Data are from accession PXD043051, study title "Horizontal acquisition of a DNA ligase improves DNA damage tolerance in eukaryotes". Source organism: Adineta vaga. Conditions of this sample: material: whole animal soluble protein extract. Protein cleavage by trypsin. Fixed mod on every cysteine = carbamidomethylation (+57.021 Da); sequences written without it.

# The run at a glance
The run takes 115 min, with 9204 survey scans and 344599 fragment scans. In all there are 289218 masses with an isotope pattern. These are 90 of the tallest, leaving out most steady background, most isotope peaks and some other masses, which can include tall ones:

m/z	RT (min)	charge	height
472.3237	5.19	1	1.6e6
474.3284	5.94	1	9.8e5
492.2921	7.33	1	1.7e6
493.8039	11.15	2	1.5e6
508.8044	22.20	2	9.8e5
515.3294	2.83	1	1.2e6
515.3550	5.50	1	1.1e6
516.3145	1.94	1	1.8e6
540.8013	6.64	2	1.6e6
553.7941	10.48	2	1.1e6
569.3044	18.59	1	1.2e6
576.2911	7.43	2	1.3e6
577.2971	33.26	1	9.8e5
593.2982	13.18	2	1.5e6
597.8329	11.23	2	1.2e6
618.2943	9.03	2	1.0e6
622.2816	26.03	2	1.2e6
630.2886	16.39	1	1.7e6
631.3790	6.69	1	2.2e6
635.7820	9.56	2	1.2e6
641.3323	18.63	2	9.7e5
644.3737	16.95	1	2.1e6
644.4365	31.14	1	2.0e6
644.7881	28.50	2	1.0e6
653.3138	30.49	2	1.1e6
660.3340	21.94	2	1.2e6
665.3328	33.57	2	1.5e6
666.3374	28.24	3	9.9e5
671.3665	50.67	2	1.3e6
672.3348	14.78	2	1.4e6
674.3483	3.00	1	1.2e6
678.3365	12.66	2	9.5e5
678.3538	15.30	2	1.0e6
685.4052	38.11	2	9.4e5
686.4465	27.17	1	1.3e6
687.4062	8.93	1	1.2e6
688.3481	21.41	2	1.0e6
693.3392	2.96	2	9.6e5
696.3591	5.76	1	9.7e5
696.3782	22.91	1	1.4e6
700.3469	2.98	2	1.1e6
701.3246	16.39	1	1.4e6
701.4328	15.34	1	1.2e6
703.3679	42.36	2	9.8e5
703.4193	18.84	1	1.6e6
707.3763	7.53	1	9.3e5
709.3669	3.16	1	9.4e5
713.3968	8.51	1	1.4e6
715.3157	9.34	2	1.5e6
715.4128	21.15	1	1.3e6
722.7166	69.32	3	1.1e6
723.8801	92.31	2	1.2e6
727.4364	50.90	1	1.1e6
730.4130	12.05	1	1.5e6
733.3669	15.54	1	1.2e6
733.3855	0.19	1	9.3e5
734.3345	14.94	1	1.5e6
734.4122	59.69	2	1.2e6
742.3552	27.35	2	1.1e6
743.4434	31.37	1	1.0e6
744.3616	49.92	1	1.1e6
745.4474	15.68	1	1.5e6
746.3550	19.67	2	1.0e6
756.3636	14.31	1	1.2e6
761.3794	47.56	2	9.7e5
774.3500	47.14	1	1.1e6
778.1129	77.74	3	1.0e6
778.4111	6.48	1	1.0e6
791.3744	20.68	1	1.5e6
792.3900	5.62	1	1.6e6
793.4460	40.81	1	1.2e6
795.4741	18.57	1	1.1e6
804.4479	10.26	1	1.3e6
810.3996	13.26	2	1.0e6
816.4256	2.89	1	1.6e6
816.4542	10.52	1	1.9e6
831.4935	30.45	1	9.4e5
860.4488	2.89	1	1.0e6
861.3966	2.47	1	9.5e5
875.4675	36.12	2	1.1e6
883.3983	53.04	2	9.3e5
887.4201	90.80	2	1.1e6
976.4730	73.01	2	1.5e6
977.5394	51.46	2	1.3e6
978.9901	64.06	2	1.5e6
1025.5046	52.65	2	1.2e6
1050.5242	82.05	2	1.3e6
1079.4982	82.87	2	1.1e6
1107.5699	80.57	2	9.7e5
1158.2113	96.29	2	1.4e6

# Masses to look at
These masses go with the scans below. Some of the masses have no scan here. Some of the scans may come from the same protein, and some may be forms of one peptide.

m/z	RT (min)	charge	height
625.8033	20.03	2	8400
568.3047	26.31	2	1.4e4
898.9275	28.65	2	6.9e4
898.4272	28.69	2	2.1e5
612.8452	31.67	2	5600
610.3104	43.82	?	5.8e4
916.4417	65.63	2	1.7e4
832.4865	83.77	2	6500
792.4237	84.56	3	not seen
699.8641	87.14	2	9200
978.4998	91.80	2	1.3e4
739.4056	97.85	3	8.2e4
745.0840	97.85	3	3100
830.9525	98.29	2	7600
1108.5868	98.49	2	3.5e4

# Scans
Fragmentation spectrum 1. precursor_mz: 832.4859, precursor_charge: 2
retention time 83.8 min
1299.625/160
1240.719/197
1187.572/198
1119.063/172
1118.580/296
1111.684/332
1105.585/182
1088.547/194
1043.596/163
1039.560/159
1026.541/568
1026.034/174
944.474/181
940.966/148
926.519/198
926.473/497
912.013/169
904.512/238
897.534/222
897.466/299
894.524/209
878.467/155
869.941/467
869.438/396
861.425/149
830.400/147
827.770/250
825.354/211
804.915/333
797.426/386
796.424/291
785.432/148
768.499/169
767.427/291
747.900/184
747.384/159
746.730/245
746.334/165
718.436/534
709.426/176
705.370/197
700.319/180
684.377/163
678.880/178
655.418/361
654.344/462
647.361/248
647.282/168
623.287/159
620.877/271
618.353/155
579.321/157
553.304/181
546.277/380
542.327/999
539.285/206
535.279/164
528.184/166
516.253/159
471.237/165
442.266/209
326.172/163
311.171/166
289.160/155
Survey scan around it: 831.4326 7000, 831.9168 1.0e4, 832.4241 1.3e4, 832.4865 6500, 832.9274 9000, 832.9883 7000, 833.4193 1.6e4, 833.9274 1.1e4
Identified fragments: 542.327 y5, 718.436 y13^2, 654.344 b6, 655.418 y6, 1111.684 y10, 767.427 b7, 897.534 y8, 442.266 internal VQTL, 553.304 b5, 709.426 y13-H2O^2, 768.499 y7, 535.279 b5-H2O, 326.172 b3, 878.467 b8-H2O
Suggested sequence: LDPVQTLEILPGQLK
Confidence: high, 99%
Source protein: Inhibitor of growth protein (EDS130_LOCUS3980, A0A813QSV2, Adineta ricciae)

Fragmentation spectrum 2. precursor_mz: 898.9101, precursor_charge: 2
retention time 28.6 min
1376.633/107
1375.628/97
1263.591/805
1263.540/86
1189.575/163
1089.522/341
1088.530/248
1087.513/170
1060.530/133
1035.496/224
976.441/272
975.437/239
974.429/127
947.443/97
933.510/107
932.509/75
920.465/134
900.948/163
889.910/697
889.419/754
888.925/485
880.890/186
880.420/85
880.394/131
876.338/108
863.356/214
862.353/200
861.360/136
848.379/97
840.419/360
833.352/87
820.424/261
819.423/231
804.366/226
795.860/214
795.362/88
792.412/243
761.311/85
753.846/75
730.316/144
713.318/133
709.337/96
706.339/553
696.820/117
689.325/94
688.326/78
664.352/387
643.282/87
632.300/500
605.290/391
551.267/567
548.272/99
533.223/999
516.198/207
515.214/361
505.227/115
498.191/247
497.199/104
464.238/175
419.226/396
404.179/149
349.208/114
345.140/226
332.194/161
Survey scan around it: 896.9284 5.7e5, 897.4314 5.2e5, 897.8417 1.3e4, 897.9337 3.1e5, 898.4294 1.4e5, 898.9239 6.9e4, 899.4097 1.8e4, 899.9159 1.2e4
Identified fragments: 551.267 y5, 664.352 y6, 792.412 y7, 1035.496 y9, 920.465 y8, 876.338 b8, 761.311 b7
Suggested sequence: TATNEPM[+15.9949]DQQITDSTK as its M+1 isotope
Confidence: medium, 75%
Runners-up: TATNEP[+15.9949]MDQQITDSTK as its M+1 isotope, very low, 10%
These differ only in where the modification sits.
Source protein: Protein dpy-30 homolog (IZO911_LOCUS21576, A0A819GKL2, Adineta steineri)

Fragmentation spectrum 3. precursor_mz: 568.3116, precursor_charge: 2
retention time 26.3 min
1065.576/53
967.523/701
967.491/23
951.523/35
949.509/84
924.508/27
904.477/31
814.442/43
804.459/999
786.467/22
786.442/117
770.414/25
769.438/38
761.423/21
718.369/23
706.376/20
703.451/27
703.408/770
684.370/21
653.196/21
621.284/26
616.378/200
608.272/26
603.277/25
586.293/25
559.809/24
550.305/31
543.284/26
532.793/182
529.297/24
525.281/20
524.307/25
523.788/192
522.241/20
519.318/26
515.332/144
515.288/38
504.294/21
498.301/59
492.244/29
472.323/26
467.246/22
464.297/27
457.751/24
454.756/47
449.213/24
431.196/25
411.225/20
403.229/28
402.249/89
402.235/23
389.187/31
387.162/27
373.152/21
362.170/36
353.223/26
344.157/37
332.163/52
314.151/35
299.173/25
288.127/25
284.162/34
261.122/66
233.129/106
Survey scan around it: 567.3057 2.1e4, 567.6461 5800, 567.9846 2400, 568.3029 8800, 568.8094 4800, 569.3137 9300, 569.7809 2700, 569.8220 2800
Identified fragments: 804.459 y7, 703.408 y6, 967.523 y8, 616.378 y5, 523.788 y9-H2O^2, 532.793 y9^2, 515.332 y4, 786.442 y7-H2O, 233.129 internal PY-CO, 402.249 y3, 949.509 y8-H2O, 261.122 internal PY, 498.301 y4-NH3, 332.163 b3, 362.170 internal PYT, 314.151 b3-H2O, 621.284 b6, 603.277 b6-H2O
Suggested sequence: APYTSTIVQR
Confidence: high, 99%
Source protein: Glutamyl-tRNA(Gln) amidotransferase subunit A, mitochondrial (IZO911_LOCUS37362, A0A815IC77, Adineta steineri)

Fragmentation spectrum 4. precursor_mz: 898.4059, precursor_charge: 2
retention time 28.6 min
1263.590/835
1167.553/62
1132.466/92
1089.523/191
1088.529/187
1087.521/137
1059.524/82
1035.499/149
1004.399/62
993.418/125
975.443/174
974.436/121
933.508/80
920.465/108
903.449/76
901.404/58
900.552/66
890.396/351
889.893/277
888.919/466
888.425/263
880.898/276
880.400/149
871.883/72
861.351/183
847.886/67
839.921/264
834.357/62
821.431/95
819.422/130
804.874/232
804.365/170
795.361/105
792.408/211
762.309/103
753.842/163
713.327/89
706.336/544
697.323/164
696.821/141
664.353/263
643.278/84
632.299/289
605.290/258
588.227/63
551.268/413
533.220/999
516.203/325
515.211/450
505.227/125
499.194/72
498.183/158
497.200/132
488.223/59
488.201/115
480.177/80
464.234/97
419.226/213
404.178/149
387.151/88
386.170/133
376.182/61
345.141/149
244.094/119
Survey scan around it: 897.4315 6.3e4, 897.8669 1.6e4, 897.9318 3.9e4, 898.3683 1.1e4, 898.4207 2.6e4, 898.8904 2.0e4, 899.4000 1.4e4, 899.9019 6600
Identified fragments: 551.268 y5, 890.396 parent-NH3^2 isotope, 889.893 parent-NH3^2, 664.353 y6, 792.408 y7, 1035.499 y9, 920.465 y8, 1132.466 b10, 903.449 y8-NH3, 847.886 y15^2, 1004.399 b9
Suggested sequence: TATNEPM[+15.9949]DQQITDSTK
Confidence: fairly high, 90%
Source protein: Protein dpy-30 homolog (IZO911_LOCUS21576, A0A819GKL2, Adineta steineri)

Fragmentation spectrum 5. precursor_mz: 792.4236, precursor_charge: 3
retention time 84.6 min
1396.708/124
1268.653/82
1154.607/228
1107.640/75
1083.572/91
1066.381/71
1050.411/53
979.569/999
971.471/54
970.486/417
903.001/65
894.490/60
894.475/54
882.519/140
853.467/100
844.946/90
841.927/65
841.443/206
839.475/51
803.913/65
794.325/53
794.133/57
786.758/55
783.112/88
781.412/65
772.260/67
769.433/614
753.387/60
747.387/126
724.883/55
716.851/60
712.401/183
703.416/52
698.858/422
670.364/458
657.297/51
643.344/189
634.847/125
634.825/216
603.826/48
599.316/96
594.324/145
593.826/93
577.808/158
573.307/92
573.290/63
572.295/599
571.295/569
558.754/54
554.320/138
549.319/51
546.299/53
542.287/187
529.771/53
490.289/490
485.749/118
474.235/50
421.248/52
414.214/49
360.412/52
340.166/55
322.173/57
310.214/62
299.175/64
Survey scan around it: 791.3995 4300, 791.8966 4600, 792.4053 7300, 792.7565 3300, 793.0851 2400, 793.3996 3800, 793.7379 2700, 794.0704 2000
Identified fragments: -
Suggested sequence: no reliable match

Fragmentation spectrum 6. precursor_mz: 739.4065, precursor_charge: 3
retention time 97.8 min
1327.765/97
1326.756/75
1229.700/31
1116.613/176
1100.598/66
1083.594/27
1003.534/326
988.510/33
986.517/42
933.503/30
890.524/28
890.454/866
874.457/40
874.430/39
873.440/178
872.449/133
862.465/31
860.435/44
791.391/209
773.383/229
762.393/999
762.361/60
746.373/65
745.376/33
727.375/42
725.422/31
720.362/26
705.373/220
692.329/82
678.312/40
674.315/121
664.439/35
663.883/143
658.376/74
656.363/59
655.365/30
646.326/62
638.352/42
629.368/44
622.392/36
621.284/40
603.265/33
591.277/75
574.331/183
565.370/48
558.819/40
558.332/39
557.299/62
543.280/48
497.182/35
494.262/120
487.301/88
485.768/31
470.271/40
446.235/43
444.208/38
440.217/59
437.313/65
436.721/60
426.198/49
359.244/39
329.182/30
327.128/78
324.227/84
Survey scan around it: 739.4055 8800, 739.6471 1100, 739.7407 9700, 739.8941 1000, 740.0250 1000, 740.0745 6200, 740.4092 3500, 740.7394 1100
Identified fragments: 762.393 y7, 890.454 b8, 1003.534 y9, 773.383 b7-H2O, 705.373 y6, 791.391 b7, 574.331 y5, 873.440 b8-NH3, 1116.613 y10, 663.883 y12^2, 872.449 b8-H2O, 674.315 b6-H2O, 1327.765 b12 isotope, 487.301 y4, 324.227 internal PIL, 692.329 b6, 591.277 b5, 1326.756 b12, 1100.598 b10, 437.313 internal PILL, 557.299 y5-NH3, 436.721 y8-H2O^2, 565.370 internal PILLQ, 986.517 y9-NH3, 558.819 y10^2, 470.271 y4-NH3, 359.244 y3, 444.208 internal DQTV, 622.392 internal PILLQG, 745.376 y7-NH3, 862.465 a8, 1229.700 y11, 655.365 y12-NH3^2, 329.182 internal QTV
Suggested sequence: AYLDQTVVPILLQGMSQLAR
Confidence: low, 50%
Runners-up: AYLDQTVVPILLQGMSQIAR, low, 50%
The sequence fits with Ile and with Leu.
Source protein: Protein dpy-30 homolog (IZO911_LOCUS21576, A0A819GKL2, Adineta steineri)

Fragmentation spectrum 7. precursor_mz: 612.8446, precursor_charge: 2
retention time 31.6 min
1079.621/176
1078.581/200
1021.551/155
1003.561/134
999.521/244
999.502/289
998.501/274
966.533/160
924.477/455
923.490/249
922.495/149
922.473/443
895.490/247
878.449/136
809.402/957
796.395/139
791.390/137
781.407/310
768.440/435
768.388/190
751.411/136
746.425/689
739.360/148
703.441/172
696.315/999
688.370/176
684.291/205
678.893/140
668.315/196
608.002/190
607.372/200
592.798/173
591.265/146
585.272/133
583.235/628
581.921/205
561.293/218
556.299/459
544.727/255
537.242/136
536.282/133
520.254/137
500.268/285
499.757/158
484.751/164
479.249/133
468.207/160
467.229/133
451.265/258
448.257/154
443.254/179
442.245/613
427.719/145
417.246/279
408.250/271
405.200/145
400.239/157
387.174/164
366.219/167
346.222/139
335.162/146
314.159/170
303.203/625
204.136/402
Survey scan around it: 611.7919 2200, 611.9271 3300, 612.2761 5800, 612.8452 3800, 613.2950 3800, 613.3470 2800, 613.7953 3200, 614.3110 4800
Identified fragments: 696.315 b6, 809.402 b7, 746.425 y7, 303.203 y3, 442.245 y8^2, 556.299 y10^2, 922.473 b8, 204.136 y2, 781.407 a7, 999.502 y9 isotope, 998.501 y9, 1078.581 b10, 668.315 a6, 499.757 y9^2, 1021.551 b9, 405.200 b7^2, 791.390 b7-H2O, 536.282 b5
Suggested sequence: LIDHGCIIVGK
Confidence: high, 99%
Source protein: Glutamyl-tRNA(Gln) amidotransferase subunit A, mitochondrial (IZO911_LOCUS37362, A0A815IC77, Adineta steineri)

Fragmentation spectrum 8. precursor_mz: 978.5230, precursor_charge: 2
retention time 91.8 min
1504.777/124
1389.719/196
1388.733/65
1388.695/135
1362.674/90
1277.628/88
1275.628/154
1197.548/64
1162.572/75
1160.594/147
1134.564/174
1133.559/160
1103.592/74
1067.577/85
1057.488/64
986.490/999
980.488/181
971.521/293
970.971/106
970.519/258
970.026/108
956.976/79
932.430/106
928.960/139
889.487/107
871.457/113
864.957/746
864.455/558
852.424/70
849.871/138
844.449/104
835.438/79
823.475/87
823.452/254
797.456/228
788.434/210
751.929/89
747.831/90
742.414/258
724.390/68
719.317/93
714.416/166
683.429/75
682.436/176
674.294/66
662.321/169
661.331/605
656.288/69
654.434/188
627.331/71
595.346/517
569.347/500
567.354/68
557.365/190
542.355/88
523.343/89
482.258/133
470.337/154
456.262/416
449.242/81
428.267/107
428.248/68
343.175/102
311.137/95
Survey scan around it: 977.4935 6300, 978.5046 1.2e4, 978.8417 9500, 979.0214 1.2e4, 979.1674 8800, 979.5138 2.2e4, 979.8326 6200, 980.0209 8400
Identified fragments: 986.490 y8, 864.957 y15^2 isotope, 661.331 y5, 864.455 y15^2, 595.346 b6, 971.521 b9 isotope, 970.519 b9, 823.452 b8, 1134.564 y9 isotope, 1133.559 y9, 928.960 y16^2, 482.258 b5, 1067.577 b10
Suggested sequence: VEPVGLDLFPIDPYEPR
Confidence: fairly high, 90%
Source protein: Inhibitor of growth protein (EDS130_LOCUS3980, A0A813QSV2, Adineta ricciae)
Probable second peptide in the scan: LGVWILDGDVTCASPLLK, charge 2, m/z 979.03; its peaks: 456.262 b4, 557.365 y5, 788.434 y7, 797.456 b7, 1160.594 y11, 1275.628 y12, 1388.695 y13

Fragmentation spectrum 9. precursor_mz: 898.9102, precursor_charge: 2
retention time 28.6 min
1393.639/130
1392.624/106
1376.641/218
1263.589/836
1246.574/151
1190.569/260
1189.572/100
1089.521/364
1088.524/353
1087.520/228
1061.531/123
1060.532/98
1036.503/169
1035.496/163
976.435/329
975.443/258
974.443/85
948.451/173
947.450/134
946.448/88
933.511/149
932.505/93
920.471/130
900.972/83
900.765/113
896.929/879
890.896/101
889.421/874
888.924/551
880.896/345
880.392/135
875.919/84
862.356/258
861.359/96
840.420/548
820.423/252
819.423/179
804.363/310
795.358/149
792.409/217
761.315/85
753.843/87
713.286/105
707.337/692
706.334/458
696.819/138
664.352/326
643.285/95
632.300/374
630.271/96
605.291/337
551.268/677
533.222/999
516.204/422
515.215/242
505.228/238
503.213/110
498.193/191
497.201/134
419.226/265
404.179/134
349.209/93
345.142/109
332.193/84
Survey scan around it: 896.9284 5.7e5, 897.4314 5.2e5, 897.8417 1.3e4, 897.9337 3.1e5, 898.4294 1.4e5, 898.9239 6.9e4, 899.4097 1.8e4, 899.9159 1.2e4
Identified fragments: 551.268 y5, 664.352 y6, 792.409 y7, 1036.503 y9 isotope, 1035.496 y9, 920.471 y8, 761.315 b7
Suggested sequence: TATNEPM[+15.9949]DQQITDSTK as its M+1 isotope
Confidence: medium, 70%
Runners-up: TATNEP[+15.9949]MDQQITDSTK as its M+1 isotope, very low, 20%
These differ only in where the modification sits.
Source protein: Protein dpy-30 homolog (IZO911_LOCUS21576, A0A819GKL2, Adineta steineri)

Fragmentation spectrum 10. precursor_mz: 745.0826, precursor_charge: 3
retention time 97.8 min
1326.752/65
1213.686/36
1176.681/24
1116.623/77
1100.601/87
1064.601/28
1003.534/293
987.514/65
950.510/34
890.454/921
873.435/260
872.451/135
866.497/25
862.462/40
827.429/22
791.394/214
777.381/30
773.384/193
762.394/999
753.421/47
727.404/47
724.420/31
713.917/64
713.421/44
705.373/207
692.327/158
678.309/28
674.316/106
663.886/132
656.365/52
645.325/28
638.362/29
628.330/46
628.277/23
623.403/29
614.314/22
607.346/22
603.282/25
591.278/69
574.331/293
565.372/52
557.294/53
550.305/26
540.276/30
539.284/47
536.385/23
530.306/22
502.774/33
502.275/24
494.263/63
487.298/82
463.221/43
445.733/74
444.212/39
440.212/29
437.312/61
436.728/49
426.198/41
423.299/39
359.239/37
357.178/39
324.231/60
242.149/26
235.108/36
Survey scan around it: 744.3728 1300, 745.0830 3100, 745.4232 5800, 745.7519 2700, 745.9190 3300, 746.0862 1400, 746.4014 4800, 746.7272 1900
Identified fragments: 762.394 y7, 890.454 b8, 574.331 y5, 1003.534 y9, 873.435 b8-NH3, 791.394 b7, 705.373 y6, 773.384 b7-H2O, 692.327 b6, 872.451 b8-H2O, 674.316 b6-H2O, 487.298 y4, 1116.623 y10, 445.733 y8^2, 591.278 b5, 436.728 y8-H2O^2, 463.221 b4, 862.462 a8, 357.178 internal LDQ, 444.212 internal DQTV, 359.239 y3, 235.108 b2, 502.774 y9^2 isotope, 550.305 y10-NH3^2, 242.149 internal LQ, 502.275 y9^2
Suggested sequence: AYLDQTVVP[+15.9949]ILLQGMSQLAR as its M+1 isotope
Confidence: fairly high, 90%
Source protein: Protein dpy-30 homolog (IZO911_LOCUS21576, A0A819GKL2, Adineta steineri)

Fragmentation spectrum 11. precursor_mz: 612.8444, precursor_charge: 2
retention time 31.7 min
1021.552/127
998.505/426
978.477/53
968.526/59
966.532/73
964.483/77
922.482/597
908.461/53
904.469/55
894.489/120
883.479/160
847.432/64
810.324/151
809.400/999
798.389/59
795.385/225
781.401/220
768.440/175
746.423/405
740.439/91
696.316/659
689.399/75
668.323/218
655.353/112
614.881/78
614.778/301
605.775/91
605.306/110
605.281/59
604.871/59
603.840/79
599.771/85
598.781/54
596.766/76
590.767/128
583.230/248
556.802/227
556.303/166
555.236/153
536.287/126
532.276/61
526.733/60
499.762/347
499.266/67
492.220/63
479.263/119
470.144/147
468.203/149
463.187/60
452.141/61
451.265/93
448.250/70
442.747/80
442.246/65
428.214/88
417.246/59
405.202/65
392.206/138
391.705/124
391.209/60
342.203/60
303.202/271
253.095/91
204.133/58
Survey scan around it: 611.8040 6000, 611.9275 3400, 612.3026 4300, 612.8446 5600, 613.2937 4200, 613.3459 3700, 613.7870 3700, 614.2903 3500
Same precursor as scan 7 and at about the same time. Shared peaks include that scan's b9, y2, y3, y7, y8^2, y9, y9^2 and y10^2.
Identified fragments: 809.400 b7, 696.316 b6, 922.482 b8, 998.505 y9, 746.423 y7, 499.762 y9^2, 303.202 y3, 556.802 y10^2 isotope, 781.401 a7, 668.323 a6, 556.303 y10^2, 883.479 y8, 468.203 internal HGCI, 470.144 internal DHGC, 1021.552 b9, 536.287 b5, 894.489 a8, 479.263 b4, 451.265 a4, 253.095 internal DH, 603.840 parent-H2O^2, 689.399 y6, 442.246 y8^2, 405.202 b7^2, 342.203 b3, 204.133 y2, 904.469 b8-H2O
Suggested sequence: LIDHGCIIVGK
Confidence: high, 99%
Source protein: Glutamyl-tRNA(Gln) amidotransferase subunit A, mitochondrial (IZO911_LOCUS37362, A0A815IC77, Adineta steineri)

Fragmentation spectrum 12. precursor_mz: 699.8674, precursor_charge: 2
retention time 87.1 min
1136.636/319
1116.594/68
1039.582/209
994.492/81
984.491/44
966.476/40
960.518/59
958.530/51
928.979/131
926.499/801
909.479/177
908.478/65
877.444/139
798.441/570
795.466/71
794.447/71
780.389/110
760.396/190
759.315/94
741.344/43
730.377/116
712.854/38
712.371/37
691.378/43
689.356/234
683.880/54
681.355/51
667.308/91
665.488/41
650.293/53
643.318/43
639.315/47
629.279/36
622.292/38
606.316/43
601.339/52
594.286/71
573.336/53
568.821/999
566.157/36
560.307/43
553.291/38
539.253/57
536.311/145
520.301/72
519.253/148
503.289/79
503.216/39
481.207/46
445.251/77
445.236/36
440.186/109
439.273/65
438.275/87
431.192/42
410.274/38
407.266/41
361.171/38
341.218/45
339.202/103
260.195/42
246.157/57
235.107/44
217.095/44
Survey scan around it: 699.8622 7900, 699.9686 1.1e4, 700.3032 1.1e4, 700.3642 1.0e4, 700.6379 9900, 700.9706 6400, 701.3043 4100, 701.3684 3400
Identified fragments: -
Suggested sequence: no peptide assigned

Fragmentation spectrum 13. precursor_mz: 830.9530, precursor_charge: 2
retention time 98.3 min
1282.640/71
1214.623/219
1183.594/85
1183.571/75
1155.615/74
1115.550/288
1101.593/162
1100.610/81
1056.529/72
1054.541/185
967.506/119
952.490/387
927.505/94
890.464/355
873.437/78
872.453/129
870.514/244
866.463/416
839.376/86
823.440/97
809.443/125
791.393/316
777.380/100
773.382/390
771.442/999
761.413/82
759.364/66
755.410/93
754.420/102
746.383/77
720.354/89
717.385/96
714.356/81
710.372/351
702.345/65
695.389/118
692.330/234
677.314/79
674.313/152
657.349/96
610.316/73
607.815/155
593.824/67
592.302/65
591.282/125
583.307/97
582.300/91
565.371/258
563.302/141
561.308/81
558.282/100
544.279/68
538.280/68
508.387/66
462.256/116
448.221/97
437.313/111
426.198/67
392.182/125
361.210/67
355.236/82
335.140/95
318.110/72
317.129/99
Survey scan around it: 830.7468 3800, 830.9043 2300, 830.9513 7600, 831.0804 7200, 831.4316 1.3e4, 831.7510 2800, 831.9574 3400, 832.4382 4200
Identified fragments: 771.442 y7, 773.382 b7-H2O, 890.464 b8, 791.393 b7, 565.371 internal PILLQ, 870.514 y8, 692.330 b6, 674.313 b6-H2O, 872.453 b8-H2O, 591.282 b5, 392.182 internal YLD, 437.313 internal PILL, 754.420 y7-NH3, 317.129 y3-H2O, 448.221 y4, 335.140 y3, 355.236 internal LLQ, 1100.610 b10, 561.308 y5, 873.437 b8-NH3, 318.110 y3-NH3, 544.279 y5-NH3
Suggested sequence: AYLDQTVVPILLQGM
Confidence: high, 99%
Source protein: Protein dpy-30 homolog (IZO911_LOCUS21576, A0A819GKL2, Adineta steineri)

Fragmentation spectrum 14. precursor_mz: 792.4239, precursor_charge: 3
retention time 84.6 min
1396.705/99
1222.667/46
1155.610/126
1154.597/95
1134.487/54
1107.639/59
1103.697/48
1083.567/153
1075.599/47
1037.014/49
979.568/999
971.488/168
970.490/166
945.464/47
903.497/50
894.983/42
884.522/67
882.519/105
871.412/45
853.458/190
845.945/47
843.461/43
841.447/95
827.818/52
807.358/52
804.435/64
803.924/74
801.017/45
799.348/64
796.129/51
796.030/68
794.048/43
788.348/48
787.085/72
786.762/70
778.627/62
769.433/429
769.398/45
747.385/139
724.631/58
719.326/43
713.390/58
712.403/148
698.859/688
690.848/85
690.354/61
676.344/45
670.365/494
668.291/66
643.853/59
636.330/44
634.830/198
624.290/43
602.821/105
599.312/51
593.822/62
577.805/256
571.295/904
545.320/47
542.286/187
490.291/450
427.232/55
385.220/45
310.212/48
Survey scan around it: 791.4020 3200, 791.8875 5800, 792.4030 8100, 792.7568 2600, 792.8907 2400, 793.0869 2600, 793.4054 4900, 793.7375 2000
Identified fragments: -
Suggested sequence: no peptide assigned

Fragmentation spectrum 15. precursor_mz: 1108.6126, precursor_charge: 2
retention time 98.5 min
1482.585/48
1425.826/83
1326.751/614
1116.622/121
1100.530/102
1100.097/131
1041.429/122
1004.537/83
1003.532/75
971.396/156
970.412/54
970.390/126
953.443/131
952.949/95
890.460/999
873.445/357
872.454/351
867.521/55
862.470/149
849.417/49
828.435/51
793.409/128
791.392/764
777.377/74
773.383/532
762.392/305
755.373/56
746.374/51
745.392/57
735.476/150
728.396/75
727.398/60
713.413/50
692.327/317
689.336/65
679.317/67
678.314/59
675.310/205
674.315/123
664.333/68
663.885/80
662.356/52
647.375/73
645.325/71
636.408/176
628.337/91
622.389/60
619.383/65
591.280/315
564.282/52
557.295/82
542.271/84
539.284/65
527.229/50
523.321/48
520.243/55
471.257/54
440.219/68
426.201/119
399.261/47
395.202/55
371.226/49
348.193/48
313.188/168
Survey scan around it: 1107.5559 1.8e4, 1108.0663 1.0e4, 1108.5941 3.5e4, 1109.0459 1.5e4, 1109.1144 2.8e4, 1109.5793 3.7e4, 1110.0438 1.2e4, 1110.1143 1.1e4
Identified fragments: 890.460 b8, 791.392 b7, 1326.751 b12, 773.383 b7-H2O, 873.445 b8-NH3, 872.454 b8-H2O, 692.327 b6, 591.280 b5, 762.392 y7, 675.310 b6-NH3, 313.188 internal QLA, 862.470 a8, 1100.097 parent-NH3^2, 674.315 b6-H2O, 1116.622 y10, 1425.826 y13, 1004.537 y9 isotope, 557.295 y5-NH3, 663.885 y12^2, 1003.532 y9, 664.333 a6, 622.389 internal PILLQG, 520.243 internal YLDQ, 713.413 y13^2, 348.193 b3
Suggested sequence: AYLDQTVVPILLQGMSQLAR
Confidence: low, 45%
Runners-up: AYLDQTVVPILLQGMSQIAR, low, 45%
The sequence fits with Ile and with Leu.
Source protein: Protein dpy-30 homolog (IZO911_LOCUS21576, A0A819GKL2, Adineta steineri)

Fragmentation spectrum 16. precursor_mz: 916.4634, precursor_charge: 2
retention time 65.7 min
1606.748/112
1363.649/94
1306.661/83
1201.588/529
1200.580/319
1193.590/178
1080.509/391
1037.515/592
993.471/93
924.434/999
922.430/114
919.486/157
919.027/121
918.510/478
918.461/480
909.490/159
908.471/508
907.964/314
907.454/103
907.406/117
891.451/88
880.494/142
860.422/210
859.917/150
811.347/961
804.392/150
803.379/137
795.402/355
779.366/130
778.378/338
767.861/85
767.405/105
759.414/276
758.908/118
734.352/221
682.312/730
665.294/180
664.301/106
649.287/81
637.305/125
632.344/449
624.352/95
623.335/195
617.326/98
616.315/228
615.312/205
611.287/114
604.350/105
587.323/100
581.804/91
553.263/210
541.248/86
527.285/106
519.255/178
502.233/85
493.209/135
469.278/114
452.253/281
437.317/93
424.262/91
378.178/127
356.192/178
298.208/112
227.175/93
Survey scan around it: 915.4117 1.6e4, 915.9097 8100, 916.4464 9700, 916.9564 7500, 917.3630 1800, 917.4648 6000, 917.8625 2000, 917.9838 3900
Identified fragments: 924.434 y7, 811.347 y6, 682.312 y5, 1037.515 y8, 632.344 b6, 795.402 b7, 778.378 b7-NH3, 1200.580 y9, 452.253 b5-NH3, 860.422 y14^2 isotope, 553.263 y4, 615.312 b6-NH3, 356.192 internal LAGN, 519.255 y8^2, 859.917 y14^2, 803.379 y13^2, 907.406 y7-NH3, 469.278 b5, 298.208 b3, 664.301 y5-H2O, 767.405 a7, 604.350 a6, 907.454 parent-H2O^2, 1363.649 y10, 227.175 b2, 891.451 b8-NH3, 767.861 y12^2
Suggested sequence: ILAGNYYLLEENYEK
Confidence: high, 99%
Source protein: Glutamyl-tRNA(Gln) amidotransferase subunit A, mitochondrial (IZO911_LOCUS37362, A0A815IC77, Adineta steineri)

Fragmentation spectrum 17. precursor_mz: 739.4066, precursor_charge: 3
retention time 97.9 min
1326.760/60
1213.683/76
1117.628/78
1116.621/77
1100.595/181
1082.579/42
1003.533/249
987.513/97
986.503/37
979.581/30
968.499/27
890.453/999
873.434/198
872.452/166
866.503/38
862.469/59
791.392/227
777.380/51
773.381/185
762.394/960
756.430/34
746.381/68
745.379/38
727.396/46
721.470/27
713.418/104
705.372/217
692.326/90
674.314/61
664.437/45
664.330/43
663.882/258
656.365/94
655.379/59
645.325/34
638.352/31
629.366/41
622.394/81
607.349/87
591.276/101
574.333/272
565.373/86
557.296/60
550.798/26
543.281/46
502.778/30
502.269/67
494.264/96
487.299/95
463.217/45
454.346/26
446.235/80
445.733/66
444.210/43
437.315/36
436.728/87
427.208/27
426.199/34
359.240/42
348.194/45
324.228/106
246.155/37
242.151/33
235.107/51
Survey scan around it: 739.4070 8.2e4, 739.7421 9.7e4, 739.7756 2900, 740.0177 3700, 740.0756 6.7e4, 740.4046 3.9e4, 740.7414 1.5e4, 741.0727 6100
Identified fragments: 890.453 b8, 762.394 y7, 574.333 y5, 663.882 y12^2, 1003.533 y9, 791.392 b7, 705.372 y6, 873.434 b8-NH3, 773.381 b7-H2O, 1100.595 b10, 872.452 b8-H2O, 324.228 internal PIL, 713.418 y13^2, 591.276 b5, 987.513 b9, 487.299 y4, 692.326 b6, 436.728 y8-H2O^2, 565.373 internal PILLQ, 622.394 internal PILLQG, 1117.628 y10 isotope, 1116.621 y10, 1213.683 b11, 502.269 y9^2, 445.733 y8^2, 674.314 b6-H2O, 1326.760 b12, 557.296 y5-NH3, 862.469 a8, 655.379 y12-NH3^2, 235.107 b2, 463.217 b4, 348.194 b3, 664.330 a6, 444.210 internal DQTV, 1082.579 b10-H2O, 359.240 y3, 246.155 y2, 986.503 y9-NH3, 437.315 internal PILL, 242.151 internal LQ
Suggested sequence: AYLDQTVVPILLQGMSQLAR
Confidence: low, 50%
Runners-up: AYLDQTVVPILLQGMSQIAR, low, 50%
The sequence fits with Ile and with Leu.
Source protein: Protein dpy-30 homolog (IZO911_LOCUS21576, A0A819GKL2, Adineta steineri)

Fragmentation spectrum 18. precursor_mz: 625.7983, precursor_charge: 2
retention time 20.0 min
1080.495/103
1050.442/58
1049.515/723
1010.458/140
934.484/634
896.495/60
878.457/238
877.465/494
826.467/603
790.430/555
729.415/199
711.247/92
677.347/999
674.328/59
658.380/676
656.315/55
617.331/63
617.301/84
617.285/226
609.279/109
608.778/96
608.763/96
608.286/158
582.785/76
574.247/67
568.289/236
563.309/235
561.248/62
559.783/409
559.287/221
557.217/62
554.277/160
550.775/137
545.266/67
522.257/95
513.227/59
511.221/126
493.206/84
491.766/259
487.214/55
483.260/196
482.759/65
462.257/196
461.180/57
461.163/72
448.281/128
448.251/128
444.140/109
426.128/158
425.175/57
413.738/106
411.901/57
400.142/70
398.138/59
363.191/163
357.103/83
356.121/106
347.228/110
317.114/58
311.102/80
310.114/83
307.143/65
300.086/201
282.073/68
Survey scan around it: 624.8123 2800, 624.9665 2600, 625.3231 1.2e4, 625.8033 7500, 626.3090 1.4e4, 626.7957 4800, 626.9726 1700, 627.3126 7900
Identified fragments: 677.347 y6, 1049.515 y10, 934.484 y9, 790.430 y7, 877.465 y8, 563.309 y5, 617.285 parent-NH3^2, 300.086 b3-NH3, 448.281 y4, 347.228 y3, 444.140 b5-NH3, 356.121 b4-H2O, 357.103 b4-NH3, 461.163 b5, 574.247 b6, 557.217 b6-NH3, 317.114 b3
Suggested sequence: SNDGSLNDTSLK
Confidence: high, 99%
Source protein: Inhibitor of growth protein (EDS130_LOCUS3980, A0A813QSV2, Adineta ricciae)

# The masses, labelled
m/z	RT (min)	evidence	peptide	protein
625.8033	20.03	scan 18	SNDGSLNDTSLK	Inhibitor of growth protein (A0A813QSV2)
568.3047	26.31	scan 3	APYTSTIVQR	Glutamyl-tRNA(Gln) amidotransferase subunit A, mitochondrial (A0A815IC77)
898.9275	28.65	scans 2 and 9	TATNEPM[+15.9949]DQQITDSTK as its M+1 isotope (site uncertain)	Protein dpy-30 homolog (A0A819GKL2)
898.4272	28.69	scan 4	TATNEPM[+15.9949]DQQITDSTK	Protein dpy-30 homolog (A0A819GKL2)
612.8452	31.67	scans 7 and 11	LIDHGCIIVGK	Glutamyl-tRNA(Gln) amidotransferase subunit A, mitochondrial (A0A815IC77)
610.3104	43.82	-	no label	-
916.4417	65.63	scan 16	ILAGNYYLLEENYEK	Glutamyl-tRNA(Gln) amidotransferase subunit A, mitochondrial (A0A815IC77)
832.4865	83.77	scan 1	LDPVQTLEILPGQLK	Inhibitor of growth protein (A0A813QSV2)
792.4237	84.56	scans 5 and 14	no label	-
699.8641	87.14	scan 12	no label	-
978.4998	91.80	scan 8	VEPVGLDLFPIDPYEPR	Inhibitor of growth protein (A0A813QSV2)
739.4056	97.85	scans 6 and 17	AYLDQTVVPILLQGMSQLAR (I or L uncertain)	Protein dpy-30 homolog (A0A819GKL2)
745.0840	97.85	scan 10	AYLDQTVVP[+15.9949]ILLQGMSQLAR as its M+1 isotope	Protein dpy-30 homolog (A0A819GKL2)
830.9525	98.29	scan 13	AYLDQTVVPILLQGM	Protein dpy-30 homolog (A0A819GKL2)
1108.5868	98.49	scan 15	AYLDQTVVPILLQGMSQLAR (I or L uncertain)	Protein dpy-30 homolog (A0A819GKL2)

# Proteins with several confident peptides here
- Scans 1, 8 and 18: 3 peptides of Inhibitor of growth protein (EDS130_LOCUS3980, A0A813QSV2, Adineta ricciae). These scans cover residues 921-932, 945-959 and 1210-1226 of its 1276 residues.
- Scans 2, 4, 6, 9, 10, 13, 15 and 17: 3 peptides of Protein dpy-30 homolog (IZO911_LOCUS21576, A0A819GKL2, Adineta steineri). These scans cover residues 33-48 and 75-94 of its 117 residues.
- Scans 3, 7, 11 and 16: 3 peptides of Glutamyl-tRNA(Gln) amidotransferase subunit A, mitochondrial (IZO911_LOCUS37362, A0A815IC77, Adineta steineri). These scans cover residues 81-101 and 391-405 of its 522 residues.